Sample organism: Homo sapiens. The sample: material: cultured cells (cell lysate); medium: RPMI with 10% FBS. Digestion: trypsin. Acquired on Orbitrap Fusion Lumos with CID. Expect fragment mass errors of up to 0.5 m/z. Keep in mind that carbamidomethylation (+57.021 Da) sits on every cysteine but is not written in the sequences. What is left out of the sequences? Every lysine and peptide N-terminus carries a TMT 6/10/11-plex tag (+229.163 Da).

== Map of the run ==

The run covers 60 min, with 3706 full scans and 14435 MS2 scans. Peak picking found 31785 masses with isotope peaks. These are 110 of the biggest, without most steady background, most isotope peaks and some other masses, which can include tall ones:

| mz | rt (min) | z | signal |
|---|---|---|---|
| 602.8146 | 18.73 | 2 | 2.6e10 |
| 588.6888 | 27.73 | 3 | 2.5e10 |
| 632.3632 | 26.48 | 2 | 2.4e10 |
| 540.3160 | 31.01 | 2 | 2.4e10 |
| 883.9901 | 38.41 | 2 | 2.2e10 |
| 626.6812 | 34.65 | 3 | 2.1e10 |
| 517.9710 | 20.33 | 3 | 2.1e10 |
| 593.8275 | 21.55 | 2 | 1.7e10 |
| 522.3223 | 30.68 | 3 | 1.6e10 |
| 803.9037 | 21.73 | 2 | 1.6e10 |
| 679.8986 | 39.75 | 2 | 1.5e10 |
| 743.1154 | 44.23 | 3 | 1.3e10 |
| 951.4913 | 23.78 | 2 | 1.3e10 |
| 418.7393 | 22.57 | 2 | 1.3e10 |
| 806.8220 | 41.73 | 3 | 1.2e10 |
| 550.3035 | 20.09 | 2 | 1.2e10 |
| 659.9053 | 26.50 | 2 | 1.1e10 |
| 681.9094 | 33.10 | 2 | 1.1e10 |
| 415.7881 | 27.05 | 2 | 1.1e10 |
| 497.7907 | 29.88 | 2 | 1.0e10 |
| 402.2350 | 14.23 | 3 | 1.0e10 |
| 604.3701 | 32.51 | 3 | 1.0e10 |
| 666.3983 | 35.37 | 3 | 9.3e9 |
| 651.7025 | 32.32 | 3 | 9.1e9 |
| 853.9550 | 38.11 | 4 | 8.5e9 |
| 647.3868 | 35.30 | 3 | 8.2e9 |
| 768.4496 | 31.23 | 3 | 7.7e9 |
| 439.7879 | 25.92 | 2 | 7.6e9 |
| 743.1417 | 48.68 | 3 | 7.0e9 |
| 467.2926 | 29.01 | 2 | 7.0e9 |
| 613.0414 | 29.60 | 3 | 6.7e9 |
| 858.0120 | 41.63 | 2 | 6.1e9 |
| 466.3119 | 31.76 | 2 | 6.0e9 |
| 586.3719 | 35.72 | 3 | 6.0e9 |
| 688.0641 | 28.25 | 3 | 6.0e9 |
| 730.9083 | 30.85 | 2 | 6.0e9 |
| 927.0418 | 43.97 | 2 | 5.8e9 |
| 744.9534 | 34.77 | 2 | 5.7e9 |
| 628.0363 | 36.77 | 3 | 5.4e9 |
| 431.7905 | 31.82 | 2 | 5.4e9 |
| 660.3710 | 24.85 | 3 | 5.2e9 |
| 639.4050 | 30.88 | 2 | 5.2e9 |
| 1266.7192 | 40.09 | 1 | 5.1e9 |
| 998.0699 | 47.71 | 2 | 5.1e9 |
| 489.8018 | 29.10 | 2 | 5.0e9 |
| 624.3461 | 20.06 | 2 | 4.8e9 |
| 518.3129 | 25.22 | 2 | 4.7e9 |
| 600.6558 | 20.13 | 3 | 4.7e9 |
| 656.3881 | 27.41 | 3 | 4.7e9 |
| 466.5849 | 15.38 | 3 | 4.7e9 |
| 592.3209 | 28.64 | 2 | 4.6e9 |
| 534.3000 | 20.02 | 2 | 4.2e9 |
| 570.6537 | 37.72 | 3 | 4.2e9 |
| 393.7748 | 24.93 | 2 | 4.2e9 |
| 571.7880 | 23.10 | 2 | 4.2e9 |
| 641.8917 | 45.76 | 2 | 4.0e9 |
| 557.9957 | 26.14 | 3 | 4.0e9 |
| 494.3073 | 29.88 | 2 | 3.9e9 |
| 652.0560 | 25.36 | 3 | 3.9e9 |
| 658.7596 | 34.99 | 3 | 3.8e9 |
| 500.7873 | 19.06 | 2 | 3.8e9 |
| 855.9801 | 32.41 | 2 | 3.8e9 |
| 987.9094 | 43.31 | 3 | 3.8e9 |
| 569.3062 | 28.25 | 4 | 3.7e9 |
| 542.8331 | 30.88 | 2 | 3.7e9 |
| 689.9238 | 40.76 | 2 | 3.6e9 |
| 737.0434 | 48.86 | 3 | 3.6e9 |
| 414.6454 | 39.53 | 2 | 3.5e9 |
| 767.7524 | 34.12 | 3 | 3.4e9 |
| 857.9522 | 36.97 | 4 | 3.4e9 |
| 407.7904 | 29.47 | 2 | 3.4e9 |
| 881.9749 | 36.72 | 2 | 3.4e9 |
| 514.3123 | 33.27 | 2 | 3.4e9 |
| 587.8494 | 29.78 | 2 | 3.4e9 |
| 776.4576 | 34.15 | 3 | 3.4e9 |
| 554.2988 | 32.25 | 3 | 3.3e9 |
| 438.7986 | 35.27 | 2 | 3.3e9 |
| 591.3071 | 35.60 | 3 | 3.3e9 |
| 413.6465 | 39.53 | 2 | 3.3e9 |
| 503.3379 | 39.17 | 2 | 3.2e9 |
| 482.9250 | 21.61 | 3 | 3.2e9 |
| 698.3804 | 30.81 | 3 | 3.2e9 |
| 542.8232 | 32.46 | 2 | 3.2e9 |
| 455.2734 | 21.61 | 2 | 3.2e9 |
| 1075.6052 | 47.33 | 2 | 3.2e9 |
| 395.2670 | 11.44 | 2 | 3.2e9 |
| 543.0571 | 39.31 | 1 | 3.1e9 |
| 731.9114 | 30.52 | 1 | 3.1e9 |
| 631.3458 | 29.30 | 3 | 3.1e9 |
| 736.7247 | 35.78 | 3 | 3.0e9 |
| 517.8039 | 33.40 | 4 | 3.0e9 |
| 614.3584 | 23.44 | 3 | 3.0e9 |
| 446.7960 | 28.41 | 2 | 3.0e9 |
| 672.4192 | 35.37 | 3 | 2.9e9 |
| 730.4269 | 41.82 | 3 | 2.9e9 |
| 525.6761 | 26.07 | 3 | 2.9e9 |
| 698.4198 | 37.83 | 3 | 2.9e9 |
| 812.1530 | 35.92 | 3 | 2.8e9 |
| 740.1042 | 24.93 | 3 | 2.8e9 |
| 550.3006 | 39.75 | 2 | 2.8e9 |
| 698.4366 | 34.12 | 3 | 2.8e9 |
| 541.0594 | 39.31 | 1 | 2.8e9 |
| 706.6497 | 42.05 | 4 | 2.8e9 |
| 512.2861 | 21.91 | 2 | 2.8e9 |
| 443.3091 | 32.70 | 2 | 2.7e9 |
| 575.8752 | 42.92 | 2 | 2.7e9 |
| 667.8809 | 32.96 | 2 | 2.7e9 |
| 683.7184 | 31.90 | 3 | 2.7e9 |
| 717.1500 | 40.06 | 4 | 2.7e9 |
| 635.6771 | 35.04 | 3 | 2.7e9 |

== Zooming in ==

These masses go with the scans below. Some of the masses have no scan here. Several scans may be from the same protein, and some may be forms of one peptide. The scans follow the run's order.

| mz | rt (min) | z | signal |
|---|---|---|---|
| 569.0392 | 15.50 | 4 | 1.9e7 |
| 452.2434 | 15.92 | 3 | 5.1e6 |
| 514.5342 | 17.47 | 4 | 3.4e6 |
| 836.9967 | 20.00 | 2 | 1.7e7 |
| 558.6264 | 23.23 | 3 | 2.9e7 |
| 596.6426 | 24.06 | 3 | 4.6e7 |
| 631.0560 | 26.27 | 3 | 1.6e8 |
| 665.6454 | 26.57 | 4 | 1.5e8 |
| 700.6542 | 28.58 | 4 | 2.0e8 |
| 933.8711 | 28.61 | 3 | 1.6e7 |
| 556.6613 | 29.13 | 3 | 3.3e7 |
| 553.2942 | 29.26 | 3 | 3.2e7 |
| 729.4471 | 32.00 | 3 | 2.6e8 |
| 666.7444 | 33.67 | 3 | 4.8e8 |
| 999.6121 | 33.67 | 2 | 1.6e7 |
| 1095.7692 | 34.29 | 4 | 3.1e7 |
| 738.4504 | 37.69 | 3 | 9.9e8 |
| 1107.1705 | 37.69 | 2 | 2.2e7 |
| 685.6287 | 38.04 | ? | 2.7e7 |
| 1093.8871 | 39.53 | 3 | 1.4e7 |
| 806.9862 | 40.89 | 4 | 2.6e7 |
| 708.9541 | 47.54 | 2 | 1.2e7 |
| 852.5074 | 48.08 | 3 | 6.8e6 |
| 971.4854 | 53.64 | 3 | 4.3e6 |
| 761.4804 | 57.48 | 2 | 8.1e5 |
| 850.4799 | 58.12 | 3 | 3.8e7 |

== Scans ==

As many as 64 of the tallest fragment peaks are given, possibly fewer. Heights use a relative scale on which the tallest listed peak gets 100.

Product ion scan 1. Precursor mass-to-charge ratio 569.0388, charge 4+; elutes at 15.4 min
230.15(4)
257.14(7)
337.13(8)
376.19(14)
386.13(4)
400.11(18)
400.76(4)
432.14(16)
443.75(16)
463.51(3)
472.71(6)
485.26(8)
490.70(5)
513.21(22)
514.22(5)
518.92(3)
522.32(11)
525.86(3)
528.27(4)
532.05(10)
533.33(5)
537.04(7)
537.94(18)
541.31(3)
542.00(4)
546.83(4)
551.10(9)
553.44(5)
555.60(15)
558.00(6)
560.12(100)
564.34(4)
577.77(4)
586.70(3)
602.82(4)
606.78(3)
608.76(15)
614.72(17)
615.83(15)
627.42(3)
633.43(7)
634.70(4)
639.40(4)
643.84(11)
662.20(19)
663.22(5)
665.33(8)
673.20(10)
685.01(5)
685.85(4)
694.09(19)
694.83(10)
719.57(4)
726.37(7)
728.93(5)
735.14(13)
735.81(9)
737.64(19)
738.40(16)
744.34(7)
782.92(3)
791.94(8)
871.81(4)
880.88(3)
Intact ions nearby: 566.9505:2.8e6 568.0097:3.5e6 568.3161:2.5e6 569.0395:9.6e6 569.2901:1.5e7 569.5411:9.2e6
Putative peptide: SDTEHSTNEVGTLCHK
Match confidence: very strong
Source protein: Oxidation resistance protein 1 (OXR1, Q8N573)
Ions assigned:
y1 376.19
y2 513.21
y3 673.20
y7^2+ 522.32
y8^2+ 586.70
y9^2+ 643.84
y10^2+ 694.83
y11^2+ 737.64
y12^3+ 537.94
y14^3+ 614.72
b2 432.14
b4 662.20
b5^2+ 400.11
b6^2+ 443.75
b8^2+ 551.10
b10^2+ 665.33
b12^2+ 744.34
b14^2+ 880.88
b13-18^2+ 791.94
y2 isotope 514.22
b4 isotope 663.22

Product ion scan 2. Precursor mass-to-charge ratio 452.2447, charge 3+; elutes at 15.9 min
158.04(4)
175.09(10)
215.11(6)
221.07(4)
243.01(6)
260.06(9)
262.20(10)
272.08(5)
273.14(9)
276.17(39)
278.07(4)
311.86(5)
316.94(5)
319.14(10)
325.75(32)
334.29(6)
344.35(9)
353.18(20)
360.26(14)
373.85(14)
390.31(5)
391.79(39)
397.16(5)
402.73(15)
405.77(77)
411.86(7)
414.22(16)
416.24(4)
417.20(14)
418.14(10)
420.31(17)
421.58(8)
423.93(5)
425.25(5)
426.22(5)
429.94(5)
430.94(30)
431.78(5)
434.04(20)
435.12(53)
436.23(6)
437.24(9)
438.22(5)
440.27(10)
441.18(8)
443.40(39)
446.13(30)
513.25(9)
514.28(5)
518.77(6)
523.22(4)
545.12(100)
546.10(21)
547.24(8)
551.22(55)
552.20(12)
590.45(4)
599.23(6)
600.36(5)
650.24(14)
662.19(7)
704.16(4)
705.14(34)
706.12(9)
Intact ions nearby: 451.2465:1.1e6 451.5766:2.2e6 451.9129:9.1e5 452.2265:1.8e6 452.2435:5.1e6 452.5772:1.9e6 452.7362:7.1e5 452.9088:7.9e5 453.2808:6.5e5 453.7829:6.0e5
Putative peptide: ALHVCPESGR
Match confidence: strong
Source protein: Autophagy-related protein 2 homolog B (ATG2B, Q96BY7)
Ions assigned:
y1 175.09
y3 319.14
y5 545.12
y6 705.14
y6^2+ 353.18
y7^2+ 402.73
b2 414.22
b3 551.22
b3^2+ 276.17
b4 650.24
b4^2+ 325.75
b5^2+ 405.77
a3 523.22
a1 or y5^2+ 273.14
precursor-18^3+ 446.13
y5 isotope 546.10
b3 isotope 552.20
y6 isotope 706.12

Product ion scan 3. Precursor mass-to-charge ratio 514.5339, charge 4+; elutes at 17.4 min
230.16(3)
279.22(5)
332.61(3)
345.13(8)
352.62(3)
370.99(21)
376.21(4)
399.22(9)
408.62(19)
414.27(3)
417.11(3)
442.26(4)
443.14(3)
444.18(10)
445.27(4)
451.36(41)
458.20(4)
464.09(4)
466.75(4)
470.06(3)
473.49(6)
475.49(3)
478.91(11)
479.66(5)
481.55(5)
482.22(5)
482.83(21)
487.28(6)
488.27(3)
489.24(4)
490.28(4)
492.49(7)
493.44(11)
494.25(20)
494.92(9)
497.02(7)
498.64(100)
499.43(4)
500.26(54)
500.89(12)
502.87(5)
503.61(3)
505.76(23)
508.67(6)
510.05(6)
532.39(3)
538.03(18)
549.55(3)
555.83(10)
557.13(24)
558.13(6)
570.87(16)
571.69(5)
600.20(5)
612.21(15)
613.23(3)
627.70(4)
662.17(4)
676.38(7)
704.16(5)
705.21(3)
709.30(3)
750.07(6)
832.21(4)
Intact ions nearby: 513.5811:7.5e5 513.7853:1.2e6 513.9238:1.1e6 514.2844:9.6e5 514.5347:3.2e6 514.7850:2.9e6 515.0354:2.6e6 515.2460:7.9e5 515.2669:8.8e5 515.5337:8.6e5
Putative peptide: VDGHKDIQM(ox)PDGIR
Match confidence: very strong
Source protein: Cytoplasmic dynein 1 heavy chain 1 (DYNC1H1, Q14204)
Ions assigned:
y3 345.13
y5 557.13
y6 704.16
y7 832.21
y12^3+ 538.03
b2 444.18
b5^2+ 498.64
b6^2+ 555.83
b7^2+ 612.21
b8^3+ 451.36
b9^3+ 500.26
y5 isotope 558.13

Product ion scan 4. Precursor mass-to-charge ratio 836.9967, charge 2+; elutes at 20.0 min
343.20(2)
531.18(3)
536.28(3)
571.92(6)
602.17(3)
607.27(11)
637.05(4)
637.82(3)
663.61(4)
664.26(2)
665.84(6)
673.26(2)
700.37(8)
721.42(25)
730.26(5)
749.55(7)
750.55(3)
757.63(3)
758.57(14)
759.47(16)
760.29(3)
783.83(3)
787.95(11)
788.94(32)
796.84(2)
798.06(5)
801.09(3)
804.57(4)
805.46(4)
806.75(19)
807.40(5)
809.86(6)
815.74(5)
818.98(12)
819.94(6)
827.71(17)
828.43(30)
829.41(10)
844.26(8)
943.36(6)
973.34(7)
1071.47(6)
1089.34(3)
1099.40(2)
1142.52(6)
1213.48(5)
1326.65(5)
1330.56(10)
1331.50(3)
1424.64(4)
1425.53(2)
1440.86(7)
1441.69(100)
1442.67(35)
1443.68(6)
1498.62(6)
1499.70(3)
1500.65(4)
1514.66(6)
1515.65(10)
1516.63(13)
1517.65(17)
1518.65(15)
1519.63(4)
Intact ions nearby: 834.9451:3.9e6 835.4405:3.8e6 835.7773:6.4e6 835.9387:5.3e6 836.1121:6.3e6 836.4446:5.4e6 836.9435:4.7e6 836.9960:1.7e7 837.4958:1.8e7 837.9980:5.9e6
Putative peptide: IKENGAAALDGR
Match confidence: very strong
Source protein: Synaptojanin-2-binding protein (SYNJ2BP, P57105)
Ions assigned:
y5 531.18
y6 602.17
y7 673.26
y8 730.26
y9 844.26
y10 973.34
y11 1330.56
y11^2+ 665.84
b1 343.20
b2 700.37
b3 829.41
b4 943.36
b6 1071.47
b7 1142.52
b8 1213.48
b8^2+ 607.27
b9 1326.65
b10 1441.69
b10^2+ 721.42
b11 1498.62
b10-17 1424.64
precursor-18^2+ 827.71
y11 isotope 1331.50
b10-17 isotope 1425.53
b10 isotope 1442.67
b11 isotope 1499.70

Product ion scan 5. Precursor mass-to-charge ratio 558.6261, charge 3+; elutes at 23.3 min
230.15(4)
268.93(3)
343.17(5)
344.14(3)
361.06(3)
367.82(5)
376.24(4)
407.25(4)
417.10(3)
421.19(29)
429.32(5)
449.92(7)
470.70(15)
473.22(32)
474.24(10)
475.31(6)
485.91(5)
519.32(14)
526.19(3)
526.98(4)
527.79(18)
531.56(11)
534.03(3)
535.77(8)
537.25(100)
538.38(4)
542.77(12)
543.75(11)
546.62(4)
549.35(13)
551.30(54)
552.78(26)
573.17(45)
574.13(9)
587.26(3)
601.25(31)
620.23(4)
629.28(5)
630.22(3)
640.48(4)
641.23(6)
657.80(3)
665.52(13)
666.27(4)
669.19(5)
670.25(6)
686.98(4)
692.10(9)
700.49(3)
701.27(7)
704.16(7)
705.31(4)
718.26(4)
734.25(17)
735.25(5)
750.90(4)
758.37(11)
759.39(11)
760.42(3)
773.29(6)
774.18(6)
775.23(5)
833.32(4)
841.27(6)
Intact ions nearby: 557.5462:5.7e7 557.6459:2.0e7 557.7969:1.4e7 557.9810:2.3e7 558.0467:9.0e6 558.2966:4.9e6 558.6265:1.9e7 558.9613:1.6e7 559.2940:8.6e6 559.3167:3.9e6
Putative peptide: MPDMHVNM(ox)PK
Match confidence: very strong
Source protein: Neuroblast differentiation-associated protein AHNAK (AHNAK, Q09666)
Ions assigned:
y1 376.24
y2 473.22
y3 620.23
y4 734.25
y5 833.32
y7^2+ 551.30
b1 361.06
b3 573.17
b4 704.16
b5 841.27
b5^2+ 421.19
b6^2+ 470.70
b7^2+ 527.79
b8^2+ 601.25
precursor-18^3+ 552.78
y2 isotope 474.24
b3 isotope 574.13
b4 isotope 705.31
y4 isotope 735.25

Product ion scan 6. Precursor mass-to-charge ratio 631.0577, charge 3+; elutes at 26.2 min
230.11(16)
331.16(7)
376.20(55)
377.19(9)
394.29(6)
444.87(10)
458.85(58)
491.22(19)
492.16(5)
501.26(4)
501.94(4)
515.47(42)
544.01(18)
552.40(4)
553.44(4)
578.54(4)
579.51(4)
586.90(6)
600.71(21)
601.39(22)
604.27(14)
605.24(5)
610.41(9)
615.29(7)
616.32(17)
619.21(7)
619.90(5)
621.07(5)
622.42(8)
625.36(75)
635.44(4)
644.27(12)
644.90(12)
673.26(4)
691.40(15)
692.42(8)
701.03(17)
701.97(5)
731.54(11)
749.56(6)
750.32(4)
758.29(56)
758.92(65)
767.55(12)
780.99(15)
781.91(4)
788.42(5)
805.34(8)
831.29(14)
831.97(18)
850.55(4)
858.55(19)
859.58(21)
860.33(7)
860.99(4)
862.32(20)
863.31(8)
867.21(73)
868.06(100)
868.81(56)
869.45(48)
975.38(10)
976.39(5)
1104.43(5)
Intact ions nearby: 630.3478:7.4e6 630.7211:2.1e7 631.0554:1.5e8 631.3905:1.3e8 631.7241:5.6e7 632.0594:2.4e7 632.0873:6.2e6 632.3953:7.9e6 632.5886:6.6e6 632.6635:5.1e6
Putative peptide: TVKELGNSLDK
Match confidence: very strong
Source protein: U4/U6 small nuclear ribonucleoprotein Prp31 (PRPF31, Q8WWY3)
Ions assigned:
y1 376.20
y2 491.22
y3 604.27
y4 691.40
y5 805.34
y6 862.32
y7 975.38
y8 1104.43
y9^2+ 731.54
y10^2+ 780.99
b1 331.16
b4^2+ 458.85
b5^2+ 515.47
b6^2+ 544.01
b7^2+ 600.71
b8^2+ 644.27
b9^2+ 701.03
b10^2+ 758.92
y4-18 673.26
b8-18^2+ 635.44
precursor-18^3+ 625.36
y1 isotope 377.19
y2 isotope 492.16
y3 isotope 605.24
y4 isotope 692.42
y6 isotope 863.31
y7 isotope 976.39

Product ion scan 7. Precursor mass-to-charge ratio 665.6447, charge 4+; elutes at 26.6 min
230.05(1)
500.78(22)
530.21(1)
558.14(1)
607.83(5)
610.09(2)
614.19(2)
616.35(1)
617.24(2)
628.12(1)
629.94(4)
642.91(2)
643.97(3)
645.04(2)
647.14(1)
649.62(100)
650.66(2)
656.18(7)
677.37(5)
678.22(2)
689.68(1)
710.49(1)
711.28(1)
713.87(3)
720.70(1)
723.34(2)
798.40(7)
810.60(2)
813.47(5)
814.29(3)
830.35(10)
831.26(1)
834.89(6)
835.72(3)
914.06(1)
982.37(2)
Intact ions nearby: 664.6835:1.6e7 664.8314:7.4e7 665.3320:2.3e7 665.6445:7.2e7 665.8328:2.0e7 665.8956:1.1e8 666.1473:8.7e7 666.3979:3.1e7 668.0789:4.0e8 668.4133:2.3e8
Putative peptide: VEGDM(ox)KVPDVDIKGPK
Match confidence: strong
Source protein: Neuroblast differentiation-associated protein AHNAK (AHNAK, Q09666)
Ions assigned:
y5^2+ 500.78
y7^2+ 607.83
y9^2+ 713.87
b7^2+ 617.24
b9^2+ 723.34
b11^2+ 830.35

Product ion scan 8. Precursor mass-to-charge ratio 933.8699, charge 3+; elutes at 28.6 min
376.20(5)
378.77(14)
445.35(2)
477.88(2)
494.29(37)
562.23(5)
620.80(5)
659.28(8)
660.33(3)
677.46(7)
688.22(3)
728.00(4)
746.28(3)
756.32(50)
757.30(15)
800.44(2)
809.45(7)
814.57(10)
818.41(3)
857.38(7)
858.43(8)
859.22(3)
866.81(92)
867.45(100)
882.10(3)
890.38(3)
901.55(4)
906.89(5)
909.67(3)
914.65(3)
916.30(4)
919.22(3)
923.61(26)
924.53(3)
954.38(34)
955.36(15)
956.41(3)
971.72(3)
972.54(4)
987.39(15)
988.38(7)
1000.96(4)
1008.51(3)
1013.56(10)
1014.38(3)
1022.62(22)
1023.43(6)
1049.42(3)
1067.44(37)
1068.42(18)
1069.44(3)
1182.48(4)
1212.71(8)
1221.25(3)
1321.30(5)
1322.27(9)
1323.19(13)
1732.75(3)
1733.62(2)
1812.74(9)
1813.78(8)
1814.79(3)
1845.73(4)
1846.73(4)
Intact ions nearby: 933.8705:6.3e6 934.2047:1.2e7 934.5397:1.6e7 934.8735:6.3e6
Putative peptide: EKRDPGVITYDLPTPPGEK
Match confidence: very strong
Source protein: Valine--tRNA ligase (VARS1, P26640)
Ions assigned:
y1 376.20
y3 562.23
y4 659.28
y5 756.32
y5^2+ 378.77
y6 857.38
y7 954.38
y8 1067.44
y9 1182.48
y14^2+ 858.43
y15 1812.74
y15^2+ 906.89
y18^2+ 1221.25
y18^3+ 814.57
b4 987.39
b4^2+ 494.29
b7^2+ 620.80
b8^2+ 677.46
b9^2+ 728.00
b10^2+ 809.45
b11 1732.75
b11^2+ 867.45
b12^2+ 923.61
b14^2+ 1022.62
y8-18 1049.42
b10-18^2+ 800.44
b14-18^2+ 1013.56
y4 isotope 660.33
y5 isotope 757.30
y7 isotope 955.36
b4 isotope 988.38
y8 isotope 1068.42
b11 isotope 1733.62
y15 isotope 1813.78

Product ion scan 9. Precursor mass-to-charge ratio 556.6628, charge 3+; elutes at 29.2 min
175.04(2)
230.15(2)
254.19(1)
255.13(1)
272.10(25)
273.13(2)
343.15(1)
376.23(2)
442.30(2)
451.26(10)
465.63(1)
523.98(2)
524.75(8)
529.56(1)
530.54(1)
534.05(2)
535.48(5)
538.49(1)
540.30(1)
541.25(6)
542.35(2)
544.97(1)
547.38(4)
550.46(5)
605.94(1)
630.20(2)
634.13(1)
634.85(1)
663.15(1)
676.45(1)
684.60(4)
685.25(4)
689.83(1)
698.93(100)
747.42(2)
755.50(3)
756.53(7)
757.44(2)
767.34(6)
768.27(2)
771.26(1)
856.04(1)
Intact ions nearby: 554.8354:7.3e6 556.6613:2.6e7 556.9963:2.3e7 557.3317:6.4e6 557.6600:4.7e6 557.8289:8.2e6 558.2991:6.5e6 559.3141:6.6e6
Putative peptide: LVVPELSSRGEPR
Match confidence: very strong
Source protein: Coiled-coil domain-containing protein 22 (CCDC22, O60826)
Ions assigned:
y1 175.04
y2 272.10
y8^2+ 451.26
b3 541.25
b5 767.34
b11^2+ 698.93
b3 isotope 542.35
b5 isotope 768.27

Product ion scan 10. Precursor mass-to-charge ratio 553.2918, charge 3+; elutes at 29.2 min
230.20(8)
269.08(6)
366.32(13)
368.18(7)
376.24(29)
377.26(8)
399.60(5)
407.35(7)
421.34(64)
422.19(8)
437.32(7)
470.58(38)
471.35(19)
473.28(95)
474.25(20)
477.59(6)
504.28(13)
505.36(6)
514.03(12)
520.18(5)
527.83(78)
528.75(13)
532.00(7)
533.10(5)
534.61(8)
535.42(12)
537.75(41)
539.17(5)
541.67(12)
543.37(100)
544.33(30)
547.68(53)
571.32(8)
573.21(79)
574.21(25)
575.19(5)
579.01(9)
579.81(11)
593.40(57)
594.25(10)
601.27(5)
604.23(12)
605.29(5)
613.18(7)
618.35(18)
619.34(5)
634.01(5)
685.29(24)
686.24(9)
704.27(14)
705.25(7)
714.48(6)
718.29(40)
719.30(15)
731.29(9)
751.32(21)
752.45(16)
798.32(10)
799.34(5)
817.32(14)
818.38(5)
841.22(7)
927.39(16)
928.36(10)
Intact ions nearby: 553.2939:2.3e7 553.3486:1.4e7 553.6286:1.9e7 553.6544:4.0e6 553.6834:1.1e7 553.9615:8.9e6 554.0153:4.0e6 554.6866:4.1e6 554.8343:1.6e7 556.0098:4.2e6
Compared with scan 5, the neutral mass is about 16.00 Da lighter. Shared peaks include scan 5's b3, b4, b5, b5^2+, b6^2+, b7^2+, y1 and y2. Moved by the same mass, divided by the ion's charge: scan 5's b8^2+ to 593.40, y3 to 604.23, y4 to 718.29, y5 to 817.32, y7^2+ to 543.37.
Putative peptide: MPDMHVNMPK
Match confidence: strong
Source protein: Neuroblast differentiation-associated protein AHNAK (AHNAK, Q09666)
Ions assigned:
y1 376.24
y2 473.28
y3 604.23
y4 718.29
y5 817.32
y7^2+ 543.37
y8^2+ 601.27
b3 573.21
b4 704.27
b5 841.22
b5^2+ 421.34
b6^2+ 470.58
b7^2+ 527.83
b8^2+ 593.40
y1 isotope 377.26
y2 isotope 474.25
b3 isotope 574.21
y3 isotope 605.29
b4 isotope 705.25
y4 isotope 719.30
y5 isotope 818.38

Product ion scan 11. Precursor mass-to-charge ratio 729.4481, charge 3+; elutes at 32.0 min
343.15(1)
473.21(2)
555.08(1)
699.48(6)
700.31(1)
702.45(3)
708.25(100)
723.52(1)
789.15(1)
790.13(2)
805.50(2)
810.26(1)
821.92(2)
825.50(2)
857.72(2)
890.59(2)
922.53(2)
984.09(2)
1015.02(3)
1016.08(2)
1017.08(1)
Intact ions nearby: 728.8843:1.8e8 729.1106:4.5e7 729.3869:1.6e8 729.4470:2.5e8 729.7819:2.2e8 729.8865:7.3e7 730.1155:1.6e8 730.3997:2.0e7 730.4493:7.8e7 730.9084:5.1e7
Putative peptide: ISM(ox)PDVGLNLKAPK
Match confidence: strong
Source protein: Neuroblast differentiation-associated protein AHNAK (AHNAK, Q09666)
Ions assigned:
y9^2+ 699.48
y11^2+ 805.50
b11^2+ 821.92
b12^2+ 857.72

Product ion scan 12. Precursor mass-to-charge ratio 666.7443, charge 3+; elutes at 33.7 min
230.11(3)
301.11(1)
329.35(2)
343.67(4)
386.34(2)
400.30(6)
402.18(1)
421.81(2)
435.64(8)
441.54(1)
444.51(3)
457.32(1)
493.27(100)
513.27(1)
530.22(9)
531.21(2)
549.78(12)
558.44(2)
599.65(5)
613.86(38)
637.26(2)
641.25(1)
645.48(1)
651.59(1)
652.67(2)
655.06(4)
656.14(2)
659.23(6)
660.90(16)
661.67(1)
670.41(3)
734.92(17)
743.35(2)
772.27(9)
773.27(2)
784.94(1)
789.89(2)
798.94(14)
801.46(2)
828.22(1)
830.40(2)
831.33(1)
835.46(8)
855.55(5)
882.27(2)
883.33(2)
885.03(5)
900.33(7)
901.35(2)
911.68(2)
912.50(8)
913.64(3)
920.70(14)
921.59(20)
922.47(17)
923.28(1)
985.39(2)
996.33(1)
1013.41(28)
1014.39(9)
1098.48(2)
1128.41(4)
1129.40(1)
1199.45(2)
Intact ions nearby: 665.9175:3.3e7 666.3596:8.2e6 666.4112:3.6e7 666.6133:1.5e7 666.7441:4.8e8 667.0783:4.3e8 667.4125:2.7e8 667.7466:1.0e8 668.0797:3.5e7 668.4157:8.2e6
Putative peptide: VKLADIQIEQLNR
Match confidence: very strong
Source protein: Prefoldin subunit 1 (PFDN1, O60925)
Ions assigned:
y4 530.22
y5 659.23
y6 772.27
y7 900.33
y8 1013.41
y9 1128.41
y10 1199.45
y12^2+ 835.46
b2^2+ 343.67
b3^2+ 400.30
b4^2+ 435.64
b5^2+ 493.27
b6^2+ 549.78
b7^2+ 613.86
b8^2+ 670.41
b9^2+ 734.92
b10^2+ 798.94
b11^2+ 855.55
b12^2+ 912.50
precursor-18^3+ 660.90
y4 isotope 531.21
y6 isotope 773.27
y7 isotope 901.35
y8 isotope 1014.39
y9 isotope 1129.40

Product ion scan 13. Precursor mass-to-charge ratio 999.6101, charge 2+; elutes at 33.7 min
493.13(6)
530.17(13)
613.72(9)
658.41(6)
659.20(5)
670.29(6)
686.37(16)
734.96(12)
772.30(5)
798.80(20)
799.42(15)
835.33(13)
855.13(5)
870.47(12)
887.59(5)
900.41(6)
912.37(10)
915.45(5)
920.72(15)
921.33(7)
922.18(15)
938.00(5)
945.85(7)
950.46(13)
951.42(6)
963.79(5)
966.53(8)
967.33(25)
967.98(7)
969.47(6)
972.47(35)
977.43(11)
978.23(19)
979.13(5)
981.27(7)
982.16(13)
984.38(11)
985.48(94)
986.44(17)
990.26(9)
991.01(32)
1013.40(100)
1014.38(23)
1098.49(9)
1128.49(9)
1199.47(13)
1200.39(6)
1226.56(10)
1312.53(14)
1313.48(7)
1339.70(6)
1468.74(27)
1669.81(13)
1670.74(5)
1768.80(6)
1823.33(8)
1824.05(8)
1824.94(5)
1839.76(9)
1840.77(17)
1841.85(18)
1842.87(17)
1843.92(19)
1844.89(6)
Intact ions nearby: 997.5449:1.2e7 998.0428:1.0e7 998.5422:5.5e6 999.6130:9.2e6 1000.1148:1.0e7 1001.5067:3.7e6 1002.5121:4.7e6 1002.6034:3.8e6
Same neutral mass as scan 12, at another charge and at about the same time. Recurring here: that scan's y4, y5, y6, y7, y8, y9, y10 and y12^2+.
Putative peptide: VKLADIQIEQLNR
Match confidence: very strong
Source protein: Prefoldin subunit 1 (PFDN1, O60925)
Ions assigned:
y4 530.17
y5 659.20
y6 772.30
y7 900.41
y8 1013.40
y9 1128.49
y10 1199.47
y11 1312.53
y12 1669.81
y12^2+ 835.33
b2 686.37
b3 799.42
b4 870.47
b5 985.48
b6 1098.49
b7 1226.56
b7^2+ 613.72
b8 1339.70
b8^2+ 670.29
b9 1468.74
b9^2+ 734.96
b10^2+ 798.80
b12 1824.05
b12^2+ 912.37
b5-18 967.33
a2 658.41
precursor-18^2+ 990.26
b5 isotope 986.44
y8 isotope 1014.38
y10 isotope 1200.39
y11 isotope 1313.48
y12 isotope 1670.74
b12 isotope 1824.94

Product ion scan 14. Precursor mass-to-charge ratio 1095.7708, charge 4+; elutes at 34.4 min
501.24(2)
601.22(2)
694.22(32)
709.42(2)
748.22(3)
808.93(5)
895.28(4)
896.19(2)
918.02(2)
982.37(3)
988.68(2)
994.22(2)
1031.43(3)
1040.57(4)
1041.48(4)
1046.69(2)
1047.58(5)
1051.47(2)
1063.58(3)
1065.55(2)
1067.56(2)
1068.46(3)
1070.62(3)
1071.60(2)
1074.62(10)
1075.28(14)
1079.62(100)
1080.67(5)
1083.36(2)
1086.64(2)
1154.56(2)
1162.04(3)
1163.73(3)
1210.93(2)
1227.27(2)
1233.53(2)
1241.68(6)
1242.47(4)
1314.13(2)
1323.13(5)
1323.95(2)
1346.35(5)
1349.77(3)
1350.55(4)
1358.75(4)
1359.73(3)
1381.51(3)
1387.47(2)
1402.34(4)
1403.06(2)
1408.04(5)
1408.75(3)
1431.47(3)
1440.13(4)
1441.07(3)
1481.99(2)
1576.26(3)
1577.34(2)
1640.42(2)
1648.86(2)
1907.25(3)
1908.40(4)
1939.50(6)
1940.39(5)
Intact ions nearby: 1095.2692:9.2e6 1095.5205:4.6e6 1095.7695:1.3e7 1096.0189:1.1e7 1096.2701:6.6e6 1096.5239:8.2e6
Putative peptide: LSGNM(ox)FSTGSGNTYAYGVMDSGYRPNLSPEEAYDLGRR at M+2
Match confidence: strong
Source protein: Proteasome subunit beta type-8 (PSMB8, P28062)
Ions assigned:
y4 501.24
y18^2+ 1040.57
y20^2+ 1163.73
y22^2+ 1241.68
y23^2+ 1323.13
y24^2+ 1358.75
y25^2+ 1440.13
y28^2+ 1576.26
y32^3+ 1162.04
b5 748.22
b6 895.28
b7 982.37
b34^2+ 1939.50
y23-18^2+ 1314.13
y24-18^2+ 1349.77
y29-17^3+ or y29-18^3+ 1074.62
b6 isotope 896.19

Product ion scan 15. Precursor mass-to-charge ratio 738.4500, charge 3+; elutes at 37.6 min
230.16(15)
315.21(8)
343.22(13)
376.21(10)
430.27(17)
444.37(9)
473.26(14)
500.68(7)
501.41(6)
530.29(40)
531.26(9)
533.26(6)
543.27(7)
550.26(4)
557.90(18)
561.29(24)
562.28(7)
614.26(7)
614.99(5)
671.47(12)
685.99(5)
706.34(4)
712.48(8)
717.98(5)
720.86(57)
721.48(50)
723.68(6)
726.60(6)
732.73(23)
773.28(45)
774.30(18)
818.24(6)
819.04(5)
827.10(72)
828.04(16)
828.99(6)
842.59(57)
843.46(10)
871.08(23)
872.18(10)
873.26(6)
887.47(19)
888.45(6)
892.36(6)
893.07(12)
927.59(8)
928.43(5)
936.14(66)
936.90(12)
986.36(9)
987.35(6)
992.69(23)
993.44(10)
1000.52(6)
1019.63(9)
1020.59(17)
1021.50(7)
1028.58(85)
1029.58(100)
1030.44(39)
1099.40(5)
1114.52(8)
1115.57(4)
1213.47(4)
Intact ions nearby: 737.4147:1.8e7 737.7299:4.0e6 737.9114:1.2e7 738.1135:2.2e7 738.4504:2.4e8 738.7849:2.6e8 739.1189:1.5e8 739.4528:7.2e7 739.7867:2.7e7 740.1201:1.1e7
Putative peptide: ISMPDVNLNLKGPK
Match confidence: very strong
Source protein: Neuroblast differentiation-associated protein AHNAK (AHNAK, Q09666)
Ions assigned:
y1 376.21
y2 473.26
y3 530.29
y4 887.47
y4^2+ 444.37
y5 1000.52
y6^2+ 557.90
y8^2+ 671.47
y9^2+ 720.86
y11^2+ 827.10
y13^2+ 936.14
b1 343.22
b2 430.27
b3 561.29
b5 773.28
b7 986.36
b8^2+ 550.26
b9 1213.47
b11^2+ 842.59
b12^2+ 871.08
b3-18 543.27
a1 315.21
a3 533.26
precursor-18^3+ 732.73
y3 isotope 531.26
b3 isotope 562.28
b5 isotope 774.30
y4 isotope 888.45
b7 isotope 987.35

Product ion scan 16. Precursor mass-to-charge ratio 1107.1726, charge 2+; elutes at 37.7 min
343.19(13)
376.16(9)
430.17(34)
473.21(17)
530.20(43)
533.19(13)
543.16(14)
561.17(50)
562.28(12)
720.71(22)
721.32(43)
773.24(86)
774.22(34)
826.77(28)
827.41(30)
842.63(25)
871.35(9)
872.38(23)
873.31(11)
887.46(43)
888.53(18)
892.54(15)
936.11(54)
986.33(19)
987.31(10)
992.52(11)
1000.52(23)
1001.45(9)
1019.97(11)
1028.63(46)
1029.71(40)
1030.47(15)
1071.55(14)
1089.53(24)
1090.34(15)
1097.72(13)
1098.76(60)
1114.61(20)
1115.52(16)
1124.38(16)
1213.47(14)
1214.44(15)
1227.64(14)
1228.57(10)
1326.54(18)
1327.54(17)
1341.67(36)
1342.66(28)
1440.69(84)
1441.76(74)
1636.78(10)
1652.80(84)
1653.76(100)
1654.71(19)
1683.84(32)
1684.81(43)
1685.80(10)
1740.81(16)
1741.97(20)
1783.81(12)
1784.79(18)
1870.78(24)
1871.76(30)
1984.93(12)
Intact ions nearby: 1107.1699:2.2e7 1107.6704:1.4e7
Same neutral mass as scan 15, at another charge and at about the same time. The peaks in common include scan 15's y1, y2, y3, y4, y5, y9^2+, y11^2+ and y13^2+.
Putative peptide: ISMPDVNLNLKGPK
Match confidence: very strong
Source protein: Neuroblast differentiation-associated protein AHNAK (AHNAK, Q09666)
Ions assigned:
y1 376.16
y2 473.21
y3 530.20
y4 887.46
y5 1000.52
y6 1114.61
y7 1227.64
y8 1341.67
y9 1440.69
y9^2+ 721.32
y11 1652.80
y11^2+ 827.41
y12 1783.81
y12^2+ 892.54
y13^2+ 936.11
b1 343.19
b2 430.17
b3 561.17
b5 773.24
b6 872.38
b7 986.33
b9 1213.47
b10 1326.54
b11 1683.84
b12 1740.81
b3-18 543.16
a3 533.19
b3 isotope 562.28
b5 isotope 774.22
b6 isotope 873.31
y4 isotope 888.53
b7 isotope 987.31
y5 isotope 1001.45
y6 isotope 1115.52
y7 isotope 1228.57
b10 isotope 1327.54
y8 isotope 1342.66
y9 isotope 1441.76
y11 isotope 1653.76
b12 isotope 1741.97

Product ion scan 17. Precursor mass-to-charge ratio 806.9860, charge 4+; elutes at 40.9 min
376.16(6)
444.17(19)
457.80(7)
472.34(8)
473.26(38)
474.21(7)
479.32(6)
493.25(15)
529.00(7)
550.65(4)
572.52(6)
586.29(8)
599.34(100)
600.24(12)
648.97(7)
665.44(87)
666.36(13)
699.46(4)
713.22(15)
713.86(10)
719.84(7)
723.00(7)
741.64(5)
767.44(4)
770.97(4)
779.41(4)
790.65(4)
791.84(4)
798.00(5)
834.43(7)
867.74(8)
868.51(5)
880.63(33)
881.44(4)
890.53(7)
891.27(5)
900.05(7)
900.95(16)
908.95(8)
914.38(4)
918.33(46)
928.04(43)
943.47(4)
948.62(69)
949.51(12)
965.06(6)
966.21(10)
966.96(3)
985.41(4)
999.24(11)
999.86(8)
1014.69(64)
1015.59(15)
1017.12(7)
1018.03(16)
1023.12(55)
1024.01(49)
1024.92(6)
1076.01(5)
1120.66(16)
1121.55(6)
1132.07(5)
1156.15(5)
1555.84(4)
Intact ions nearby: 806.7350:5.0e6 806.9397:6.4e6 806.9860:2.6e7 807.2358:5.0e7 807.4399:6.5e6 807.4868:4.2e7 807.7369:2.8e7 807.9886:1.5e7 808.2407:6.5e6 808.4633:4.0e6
Putative peptide: VDIKAPDVEGQGLDWSLKIPK
Match confidence: very strong
Source protein: Neuroblast differentiation-associated protein AHNAK (AHNAK, Q09666)
Ions assigned:
y1 376.16
y2 473.26
y3 586.29
y4 943.47
y4^2+ 472.34
y6^2+ 572.52
y7^2+ 665.44
y8^2+ 723.00
y9^2+ 779.41
y12^2+ 900.95
y13^2+ 965.06
y14^2+ 1014.69
y16^2+ 1120.66
y17^2+ 1156.15
y19^3+ 928.04
y20^3+ 966.21
b2 444.17
b4 914.38
b4^2+ 457.80
b5 985.41
b5^2+ 493.25
b7^2+ 599.34
b8^2+ 648.97
b9^2+ 713.22
b12^2+ 834.43
b14^2+ 948.62
b18^3+ 880.63
b19^3+ 918.33
b16-18^2+ 1076.01
y2 isotope 474.21

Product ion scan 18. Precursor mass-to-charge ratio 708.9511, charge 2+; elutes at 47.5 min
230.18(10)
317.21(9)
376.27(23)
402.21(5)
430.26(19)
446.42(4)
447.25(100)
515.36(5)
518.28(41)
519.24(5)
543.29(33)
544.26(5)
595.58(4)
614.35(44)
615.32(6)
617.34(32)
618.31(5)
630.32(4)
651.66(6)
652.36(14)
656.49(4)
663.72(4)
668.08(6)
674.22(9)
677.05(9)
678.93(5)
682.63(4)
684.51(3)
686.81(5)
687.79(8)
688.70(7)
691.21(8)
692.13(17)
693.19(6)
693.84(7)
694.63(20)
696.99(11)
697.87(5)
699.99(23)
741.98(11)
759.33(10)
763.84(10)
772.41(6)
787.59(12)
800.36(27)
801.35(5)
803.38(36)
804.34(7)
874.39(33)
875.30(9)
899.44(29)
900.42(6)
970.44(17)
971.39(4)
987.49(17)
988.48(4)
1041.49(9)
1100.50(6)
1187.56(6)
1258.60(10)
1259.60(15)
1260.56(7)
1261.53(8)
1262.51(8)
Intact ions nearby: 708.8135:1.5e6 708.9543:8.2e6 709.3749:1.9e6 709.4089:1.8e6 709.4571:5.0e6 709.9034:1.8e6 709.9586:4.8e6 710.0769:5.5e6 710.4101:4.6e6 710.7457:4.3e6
Putative peptide: SLLAWVAAK
Match confidence: strong
Source protein: Mitochondrial ribonuclease P catalytic subunit (PRORP, O15091)
Ions assigned:
y1 376.27
y2 447.25
y3 518.28
y4 617.34
y5 803.38
y6 874.39
y7 987.49
y8 1100.50
b1 317.21
b2 430.26
b3 543.29
b4 614.35
b5 800.36
b6 899.44
b7 970.44
b8 1041.49
a3 515.36
a5 772.41
precursor-18^2+ 699.99
y3 isotope 519.24
b3 isotope 544.26
b4 isotope 615.32
y4 isotope 618.31
b5 isotope 801.35
y5 isotope 804.34
y6 isotope 875.30
b6 isotope 900.42
b7 isotope 971.39
y7 isotope 988.48

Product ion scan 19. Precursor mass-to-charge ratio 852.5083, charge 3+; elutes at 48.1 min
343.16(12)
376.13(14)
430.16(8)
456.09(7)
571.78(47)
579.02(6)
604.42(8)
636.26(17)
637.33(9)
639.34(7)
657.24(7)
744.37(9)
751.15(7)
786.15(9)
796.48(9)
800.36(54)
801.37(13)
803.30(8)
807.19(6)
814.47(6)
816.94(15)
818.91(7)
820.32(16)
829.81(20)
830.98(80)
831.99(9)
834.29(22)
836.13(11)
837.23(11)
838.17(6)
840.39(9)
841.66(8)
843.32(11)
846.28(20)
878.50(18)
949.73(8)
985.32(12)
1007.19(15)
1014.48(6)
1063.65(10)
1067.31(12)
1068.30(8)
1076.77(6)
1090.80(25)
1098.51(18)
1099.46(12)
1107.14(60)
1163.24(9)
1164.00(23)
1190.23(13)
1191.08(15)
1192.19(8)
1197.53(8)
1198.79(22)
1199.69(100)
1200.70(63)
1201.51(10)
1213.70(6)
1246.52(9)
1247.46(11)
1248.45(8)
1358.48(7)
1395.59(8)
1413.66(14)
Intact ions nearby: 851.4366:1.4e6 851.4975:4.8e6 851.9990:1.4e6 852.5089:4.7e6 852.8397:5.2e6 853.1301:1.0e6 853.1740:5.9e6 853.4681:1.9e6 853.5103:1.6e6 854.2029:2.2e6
Putative peptide: LSLNSLQLVSEWRPVVEK
Match confidence: very strong
Source protein: tRNA (32-2'-O)-methyltransferase regulator THADA (THADA, Q6YHU6)
Ions assigned:
y1 376.13
y5 800.36
y7^2+ 571.78
y8^2+ 636.26
y11^2+ 786.15
y15^2+ 1007.19
y16^2+ 1063.65
y17^2+ 1107.14
b1 343.16
b2 430.16
b4 657.24
b5 744.37
b7 985.32
b8 1098.51
b9 1197.53
b11 1413.66
b13^2+ 878.50
b17^2+ 1090.80
b4-18 639.34
b6-17 840.39
b11-18 1395.59
y5 isotope 801.37
b8 isotope 1099.46

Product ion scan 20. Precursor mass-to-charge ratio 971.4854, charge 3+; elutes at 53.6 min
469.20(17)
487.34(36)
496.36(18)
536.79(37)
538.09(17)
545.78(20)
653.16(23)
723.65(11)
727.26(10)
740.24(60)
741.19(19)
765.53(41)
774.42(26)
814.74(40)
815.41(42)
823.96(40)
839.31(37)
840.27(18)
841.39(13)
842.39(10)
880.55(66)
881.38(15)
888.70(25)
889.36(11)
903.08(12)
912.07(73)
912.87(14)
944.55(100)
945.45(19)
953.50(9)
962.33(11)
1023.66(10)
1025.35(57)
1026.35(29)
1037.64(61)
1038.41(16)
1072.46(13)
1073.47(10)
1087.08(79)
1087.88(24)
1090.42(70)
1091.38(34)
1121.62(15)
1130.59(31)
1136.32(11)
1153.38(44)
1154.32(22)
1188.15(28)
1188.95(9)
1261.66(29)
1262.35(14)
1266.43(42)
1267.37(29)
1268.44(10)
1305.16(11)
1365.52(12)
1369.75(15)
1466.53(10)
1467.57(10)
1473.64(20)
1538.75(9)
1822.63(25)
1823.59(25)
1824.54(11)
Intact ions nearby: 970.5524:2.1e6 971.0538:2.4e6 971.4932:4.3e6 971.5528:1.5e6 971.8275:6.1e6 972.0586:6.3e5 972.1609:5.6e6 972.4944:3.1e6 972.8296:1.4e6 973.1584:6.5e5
Putative peptide: SWSHYTVPAGMTVIQWVSDFSER
Match confidence: very strong
Source protein: Cytoplasmic dynein 1 heavy chain 1 (DYNC1H1, Q14204)
Ions assigned:
y4 538.09
y5 653.16
y6 740.24
y7 839.31
y8 1025.35
y9 1153.38
y10 1266.43
y11 1365.52
y12 1466.53
y16 1822.63
y16^2+ 912.07
b4 727.26
b6^2+ 496.36
b7 1090.42
b7^2+ 545.78
b11^2+ 723.65
b12^2+ 774.42
b13^2+ 823.96
b14^2+ 880.55
b15^2+ 944.55
b16^2+ 1037.64
b17^2+ 1087.08
b18^2+ 1130.59
b19^2+ 1188.15
b20^2+ 1261.66
b21^2+ 1305.16
b22^2+ 1369.75
y9-17 1136.32
b7-18 1072.46
b12-18^2+ 765.53
b18-18^2+ 1121.62
y6 isotope 741.19
y7 isotope 840.27
y8 isotope 1026.35
b7-18 isotope 1073.47
b7 isotope 1091.38
y9 isotope 1154.32
y10 isotope 1267.37
y12 isotope 1467.57
y16 isotope 1823.59

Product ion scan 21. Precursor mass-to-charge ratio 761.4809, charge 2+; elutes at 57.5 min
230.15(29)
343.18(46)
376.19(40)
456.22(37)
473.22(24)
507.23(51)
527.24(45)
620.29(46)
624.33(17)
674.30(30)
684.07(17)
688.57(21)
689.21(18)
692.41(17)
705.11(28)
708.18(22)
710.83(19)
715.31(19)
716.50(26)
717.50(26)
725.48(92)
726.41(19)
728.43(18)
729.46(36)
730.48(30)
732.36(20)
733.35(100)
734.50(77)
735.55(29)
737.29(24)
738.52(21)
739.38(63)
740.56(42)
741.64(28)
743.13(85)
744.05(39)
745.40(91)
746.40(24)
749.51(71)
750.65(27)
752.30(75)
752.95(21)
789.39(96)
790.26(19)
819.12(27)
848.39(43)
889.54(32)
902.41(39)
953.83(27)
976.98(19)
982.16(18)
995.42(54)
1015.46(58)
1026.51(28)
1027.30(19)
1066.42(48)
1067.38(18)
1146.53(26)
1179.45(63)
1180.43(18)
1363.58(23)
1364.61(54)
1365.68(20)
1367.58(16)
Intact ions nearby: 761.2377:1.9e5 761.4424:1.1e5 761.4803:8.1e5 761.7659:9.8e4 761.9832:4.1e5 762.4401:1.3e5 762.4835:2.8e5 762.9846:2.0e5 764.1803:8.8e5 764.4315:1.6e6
Putative peptide: ILAFDLLMK
Match confidence: very strong
Source protein: tRNA (32-2'-O)-methyltransferase regulator THADA (THADA, Q6YHU6)
Ions assigned:
y1 376.19
y2 507.23
y3 620.29
y4 733.35
y5 848.39
y6 995.42
y7 1066.42
y8 1179.45
b1 343.18
b2 456.22
b3 527.24
b4 674.30
b5 789.39
b6 902.41
b7 1015.46
b8 1146.53
y4-18 715.31
precursor-18^2+ 752.30
b5 isotope 790.26
y7 isotope 1067.38
y8 isotope 1180.43

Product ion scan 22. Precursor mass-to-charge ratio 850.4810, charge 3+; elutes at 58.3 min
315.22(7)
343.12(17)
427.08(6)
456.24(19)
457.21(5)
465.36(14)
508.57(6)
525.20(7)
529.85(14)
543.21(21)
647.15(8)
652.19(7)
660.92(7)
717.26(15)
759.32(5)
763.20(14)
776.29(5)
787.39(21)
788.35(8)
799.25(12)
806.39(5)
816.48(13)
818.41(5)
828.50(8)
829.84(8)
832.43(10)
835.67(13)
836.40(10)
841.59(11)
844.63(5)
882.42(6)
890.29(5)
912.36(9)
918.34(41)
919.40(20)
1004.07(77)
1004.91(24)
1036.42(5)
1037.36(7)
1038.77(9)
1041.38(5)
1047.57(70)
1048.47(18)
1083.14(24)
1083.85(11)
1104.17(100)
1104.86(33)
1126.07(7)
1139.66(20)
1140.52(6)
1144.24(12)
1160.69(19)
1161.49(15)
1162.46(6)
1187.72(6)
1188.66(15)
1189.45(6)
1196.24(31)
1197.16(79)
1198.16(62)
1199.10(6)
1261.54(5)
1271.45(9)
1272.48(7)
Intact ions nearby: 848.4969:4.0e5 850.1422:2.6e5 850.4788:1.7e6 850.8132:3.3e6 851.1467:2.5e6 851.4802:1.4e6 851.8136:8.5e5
Putative peptide: LLSPFMPFVTEELFQRLPR
Match confidence: very strong
Source protein: Valine--tRNA ligase (VARS1, P26640)
Ions assigned:
y7^2+ 465.36
y8^2+ 529.85
y16^2+ 1004.07
y17^2+ 1047.57
y18^2+ 1104.17
b1 343.12
b2 456.24
b3 543.21
b5 787.39
b6 918.34
b9 1261.54
b16^2+ 1083.14
b17^2+ 1139.66
y5-17 652.19
y6-17 799.25
y7-17 912.36
y8-17 1041.38
b3-18 525.20
a1 315.22
y13^2+ or y6 816.48
b2 isotope 457.21
b5 isotope 788.35
b6 isotope 919.40

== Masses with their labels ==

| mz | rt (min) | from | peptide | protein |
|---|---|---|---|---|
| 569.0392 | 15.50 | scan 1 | SDTEHSTNEVGTLCHK | OXR1 |
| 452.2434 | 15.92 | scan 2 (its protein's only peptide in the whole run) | ALHVCPESGR | ATG2B (rests on one peptide) |
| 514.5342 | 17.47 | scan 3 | VDGHKDIQM(ox)PDGIR | DYNC1H1 |
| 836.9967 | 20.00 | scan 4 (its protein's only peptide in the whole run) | IKENGAAALDGR | SYNJ2BP (rests on one peptide) |
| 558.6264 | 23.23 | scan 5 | MPDMHVNM(ox)PK | AHNAK |
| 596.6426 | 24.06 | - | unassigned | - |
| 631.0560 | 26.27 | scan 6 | TVKELGNSLDK | PRPF31 |
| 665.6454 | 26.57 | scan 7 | VEGDM(ox)KVPDVDIKGPK | AHNAK |
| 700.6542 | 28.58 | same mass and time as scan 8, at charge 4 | EKRDPGVITYDLPTPPGEK | VARS1 |
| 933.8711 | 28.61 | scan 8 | EKRDPGVITYDLPTPPGEK | VARS1 |
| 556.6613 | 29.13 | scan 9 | LVVPELSSRGEPR | CCDC22 |
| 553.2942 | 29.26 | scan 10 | MPDMHVNMPK | AHNAK |
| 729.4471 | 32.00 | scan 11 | ISM(ox)PDVGLNLKAPK | AHNAK |
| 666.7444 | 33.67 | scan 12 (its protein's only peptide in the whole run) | VKLADIQIEQLNR | PFDN1 (rests on one peptide) |
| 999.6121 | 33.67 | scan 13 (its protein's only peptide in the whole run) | VKLADIQIEQLNR | PFDN1 (rests on one peptide) |
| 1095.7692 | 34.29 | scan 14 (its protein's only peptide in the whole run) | LSGNM(ox)FSTGSGNTYAYGVMDSGYRPNLSPEEAYDLGRR at M+2 | PSMB8 (rests on one peptide) |
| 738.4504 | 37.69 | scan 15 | ISMPDVNLNLKGPK | AHNAK |
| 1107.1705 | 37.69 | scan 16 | ISMPDVNLNLKGPK | AHNAK |
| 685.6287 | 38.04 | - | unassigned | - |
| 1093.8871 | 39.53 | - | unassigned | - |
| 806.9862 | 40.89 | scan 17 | VDIKAPDVEGQGLDWSLKIPK | AHNAK |
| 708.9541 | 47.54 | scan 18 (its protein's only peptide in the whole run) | SLLAWVAAK | PRORP (rests on one peptide) |
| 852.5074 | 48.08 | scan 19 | LSLNSLQLVSEWRPVVEK | THADA |
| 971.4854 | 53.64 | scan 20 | SWSHYTVPAGMTVIQWVSDFSER | DYNC1H1 |
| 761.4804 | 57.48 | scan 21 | ILAFDLLMK | THADA |
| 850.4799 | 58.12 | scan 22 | LLSPFMPFVTEELFQRLPR | VARS1 |

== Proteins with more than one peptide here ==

- Scans 3 and 20: 2 peptides of Cytoplasmic dynein 1 heavy chain 1 (DYNC1H1, Q14204). These scans cover residues 4288-4301 and 4463-4485 of its 4646 residues.
- Scans 5, 7, 10, 11, 15, 16 and 17: 5 peptides of Neuroblast differentiation-associated protein AHNAK (AHNAK, Q09666). These scans cover residues 1108-1128, 1579-1592, 2184-2197, 3116-3131 and 3283-3292 of its 5890 residues.
- Scans 8 and 22: 2 peptides of Valine--tRNA ligase (VARS1, P26640). These scans cover residues 271-289 and 1059-1077 of its 1264 residues.
- Scans 19 and 21: 2 peptides of tRNA (32-2'-O)-methyltransferase regulator THADA (THADA, Q6YHU6). These scans cover residues 804-812 and 934-951 of its 1953 residues.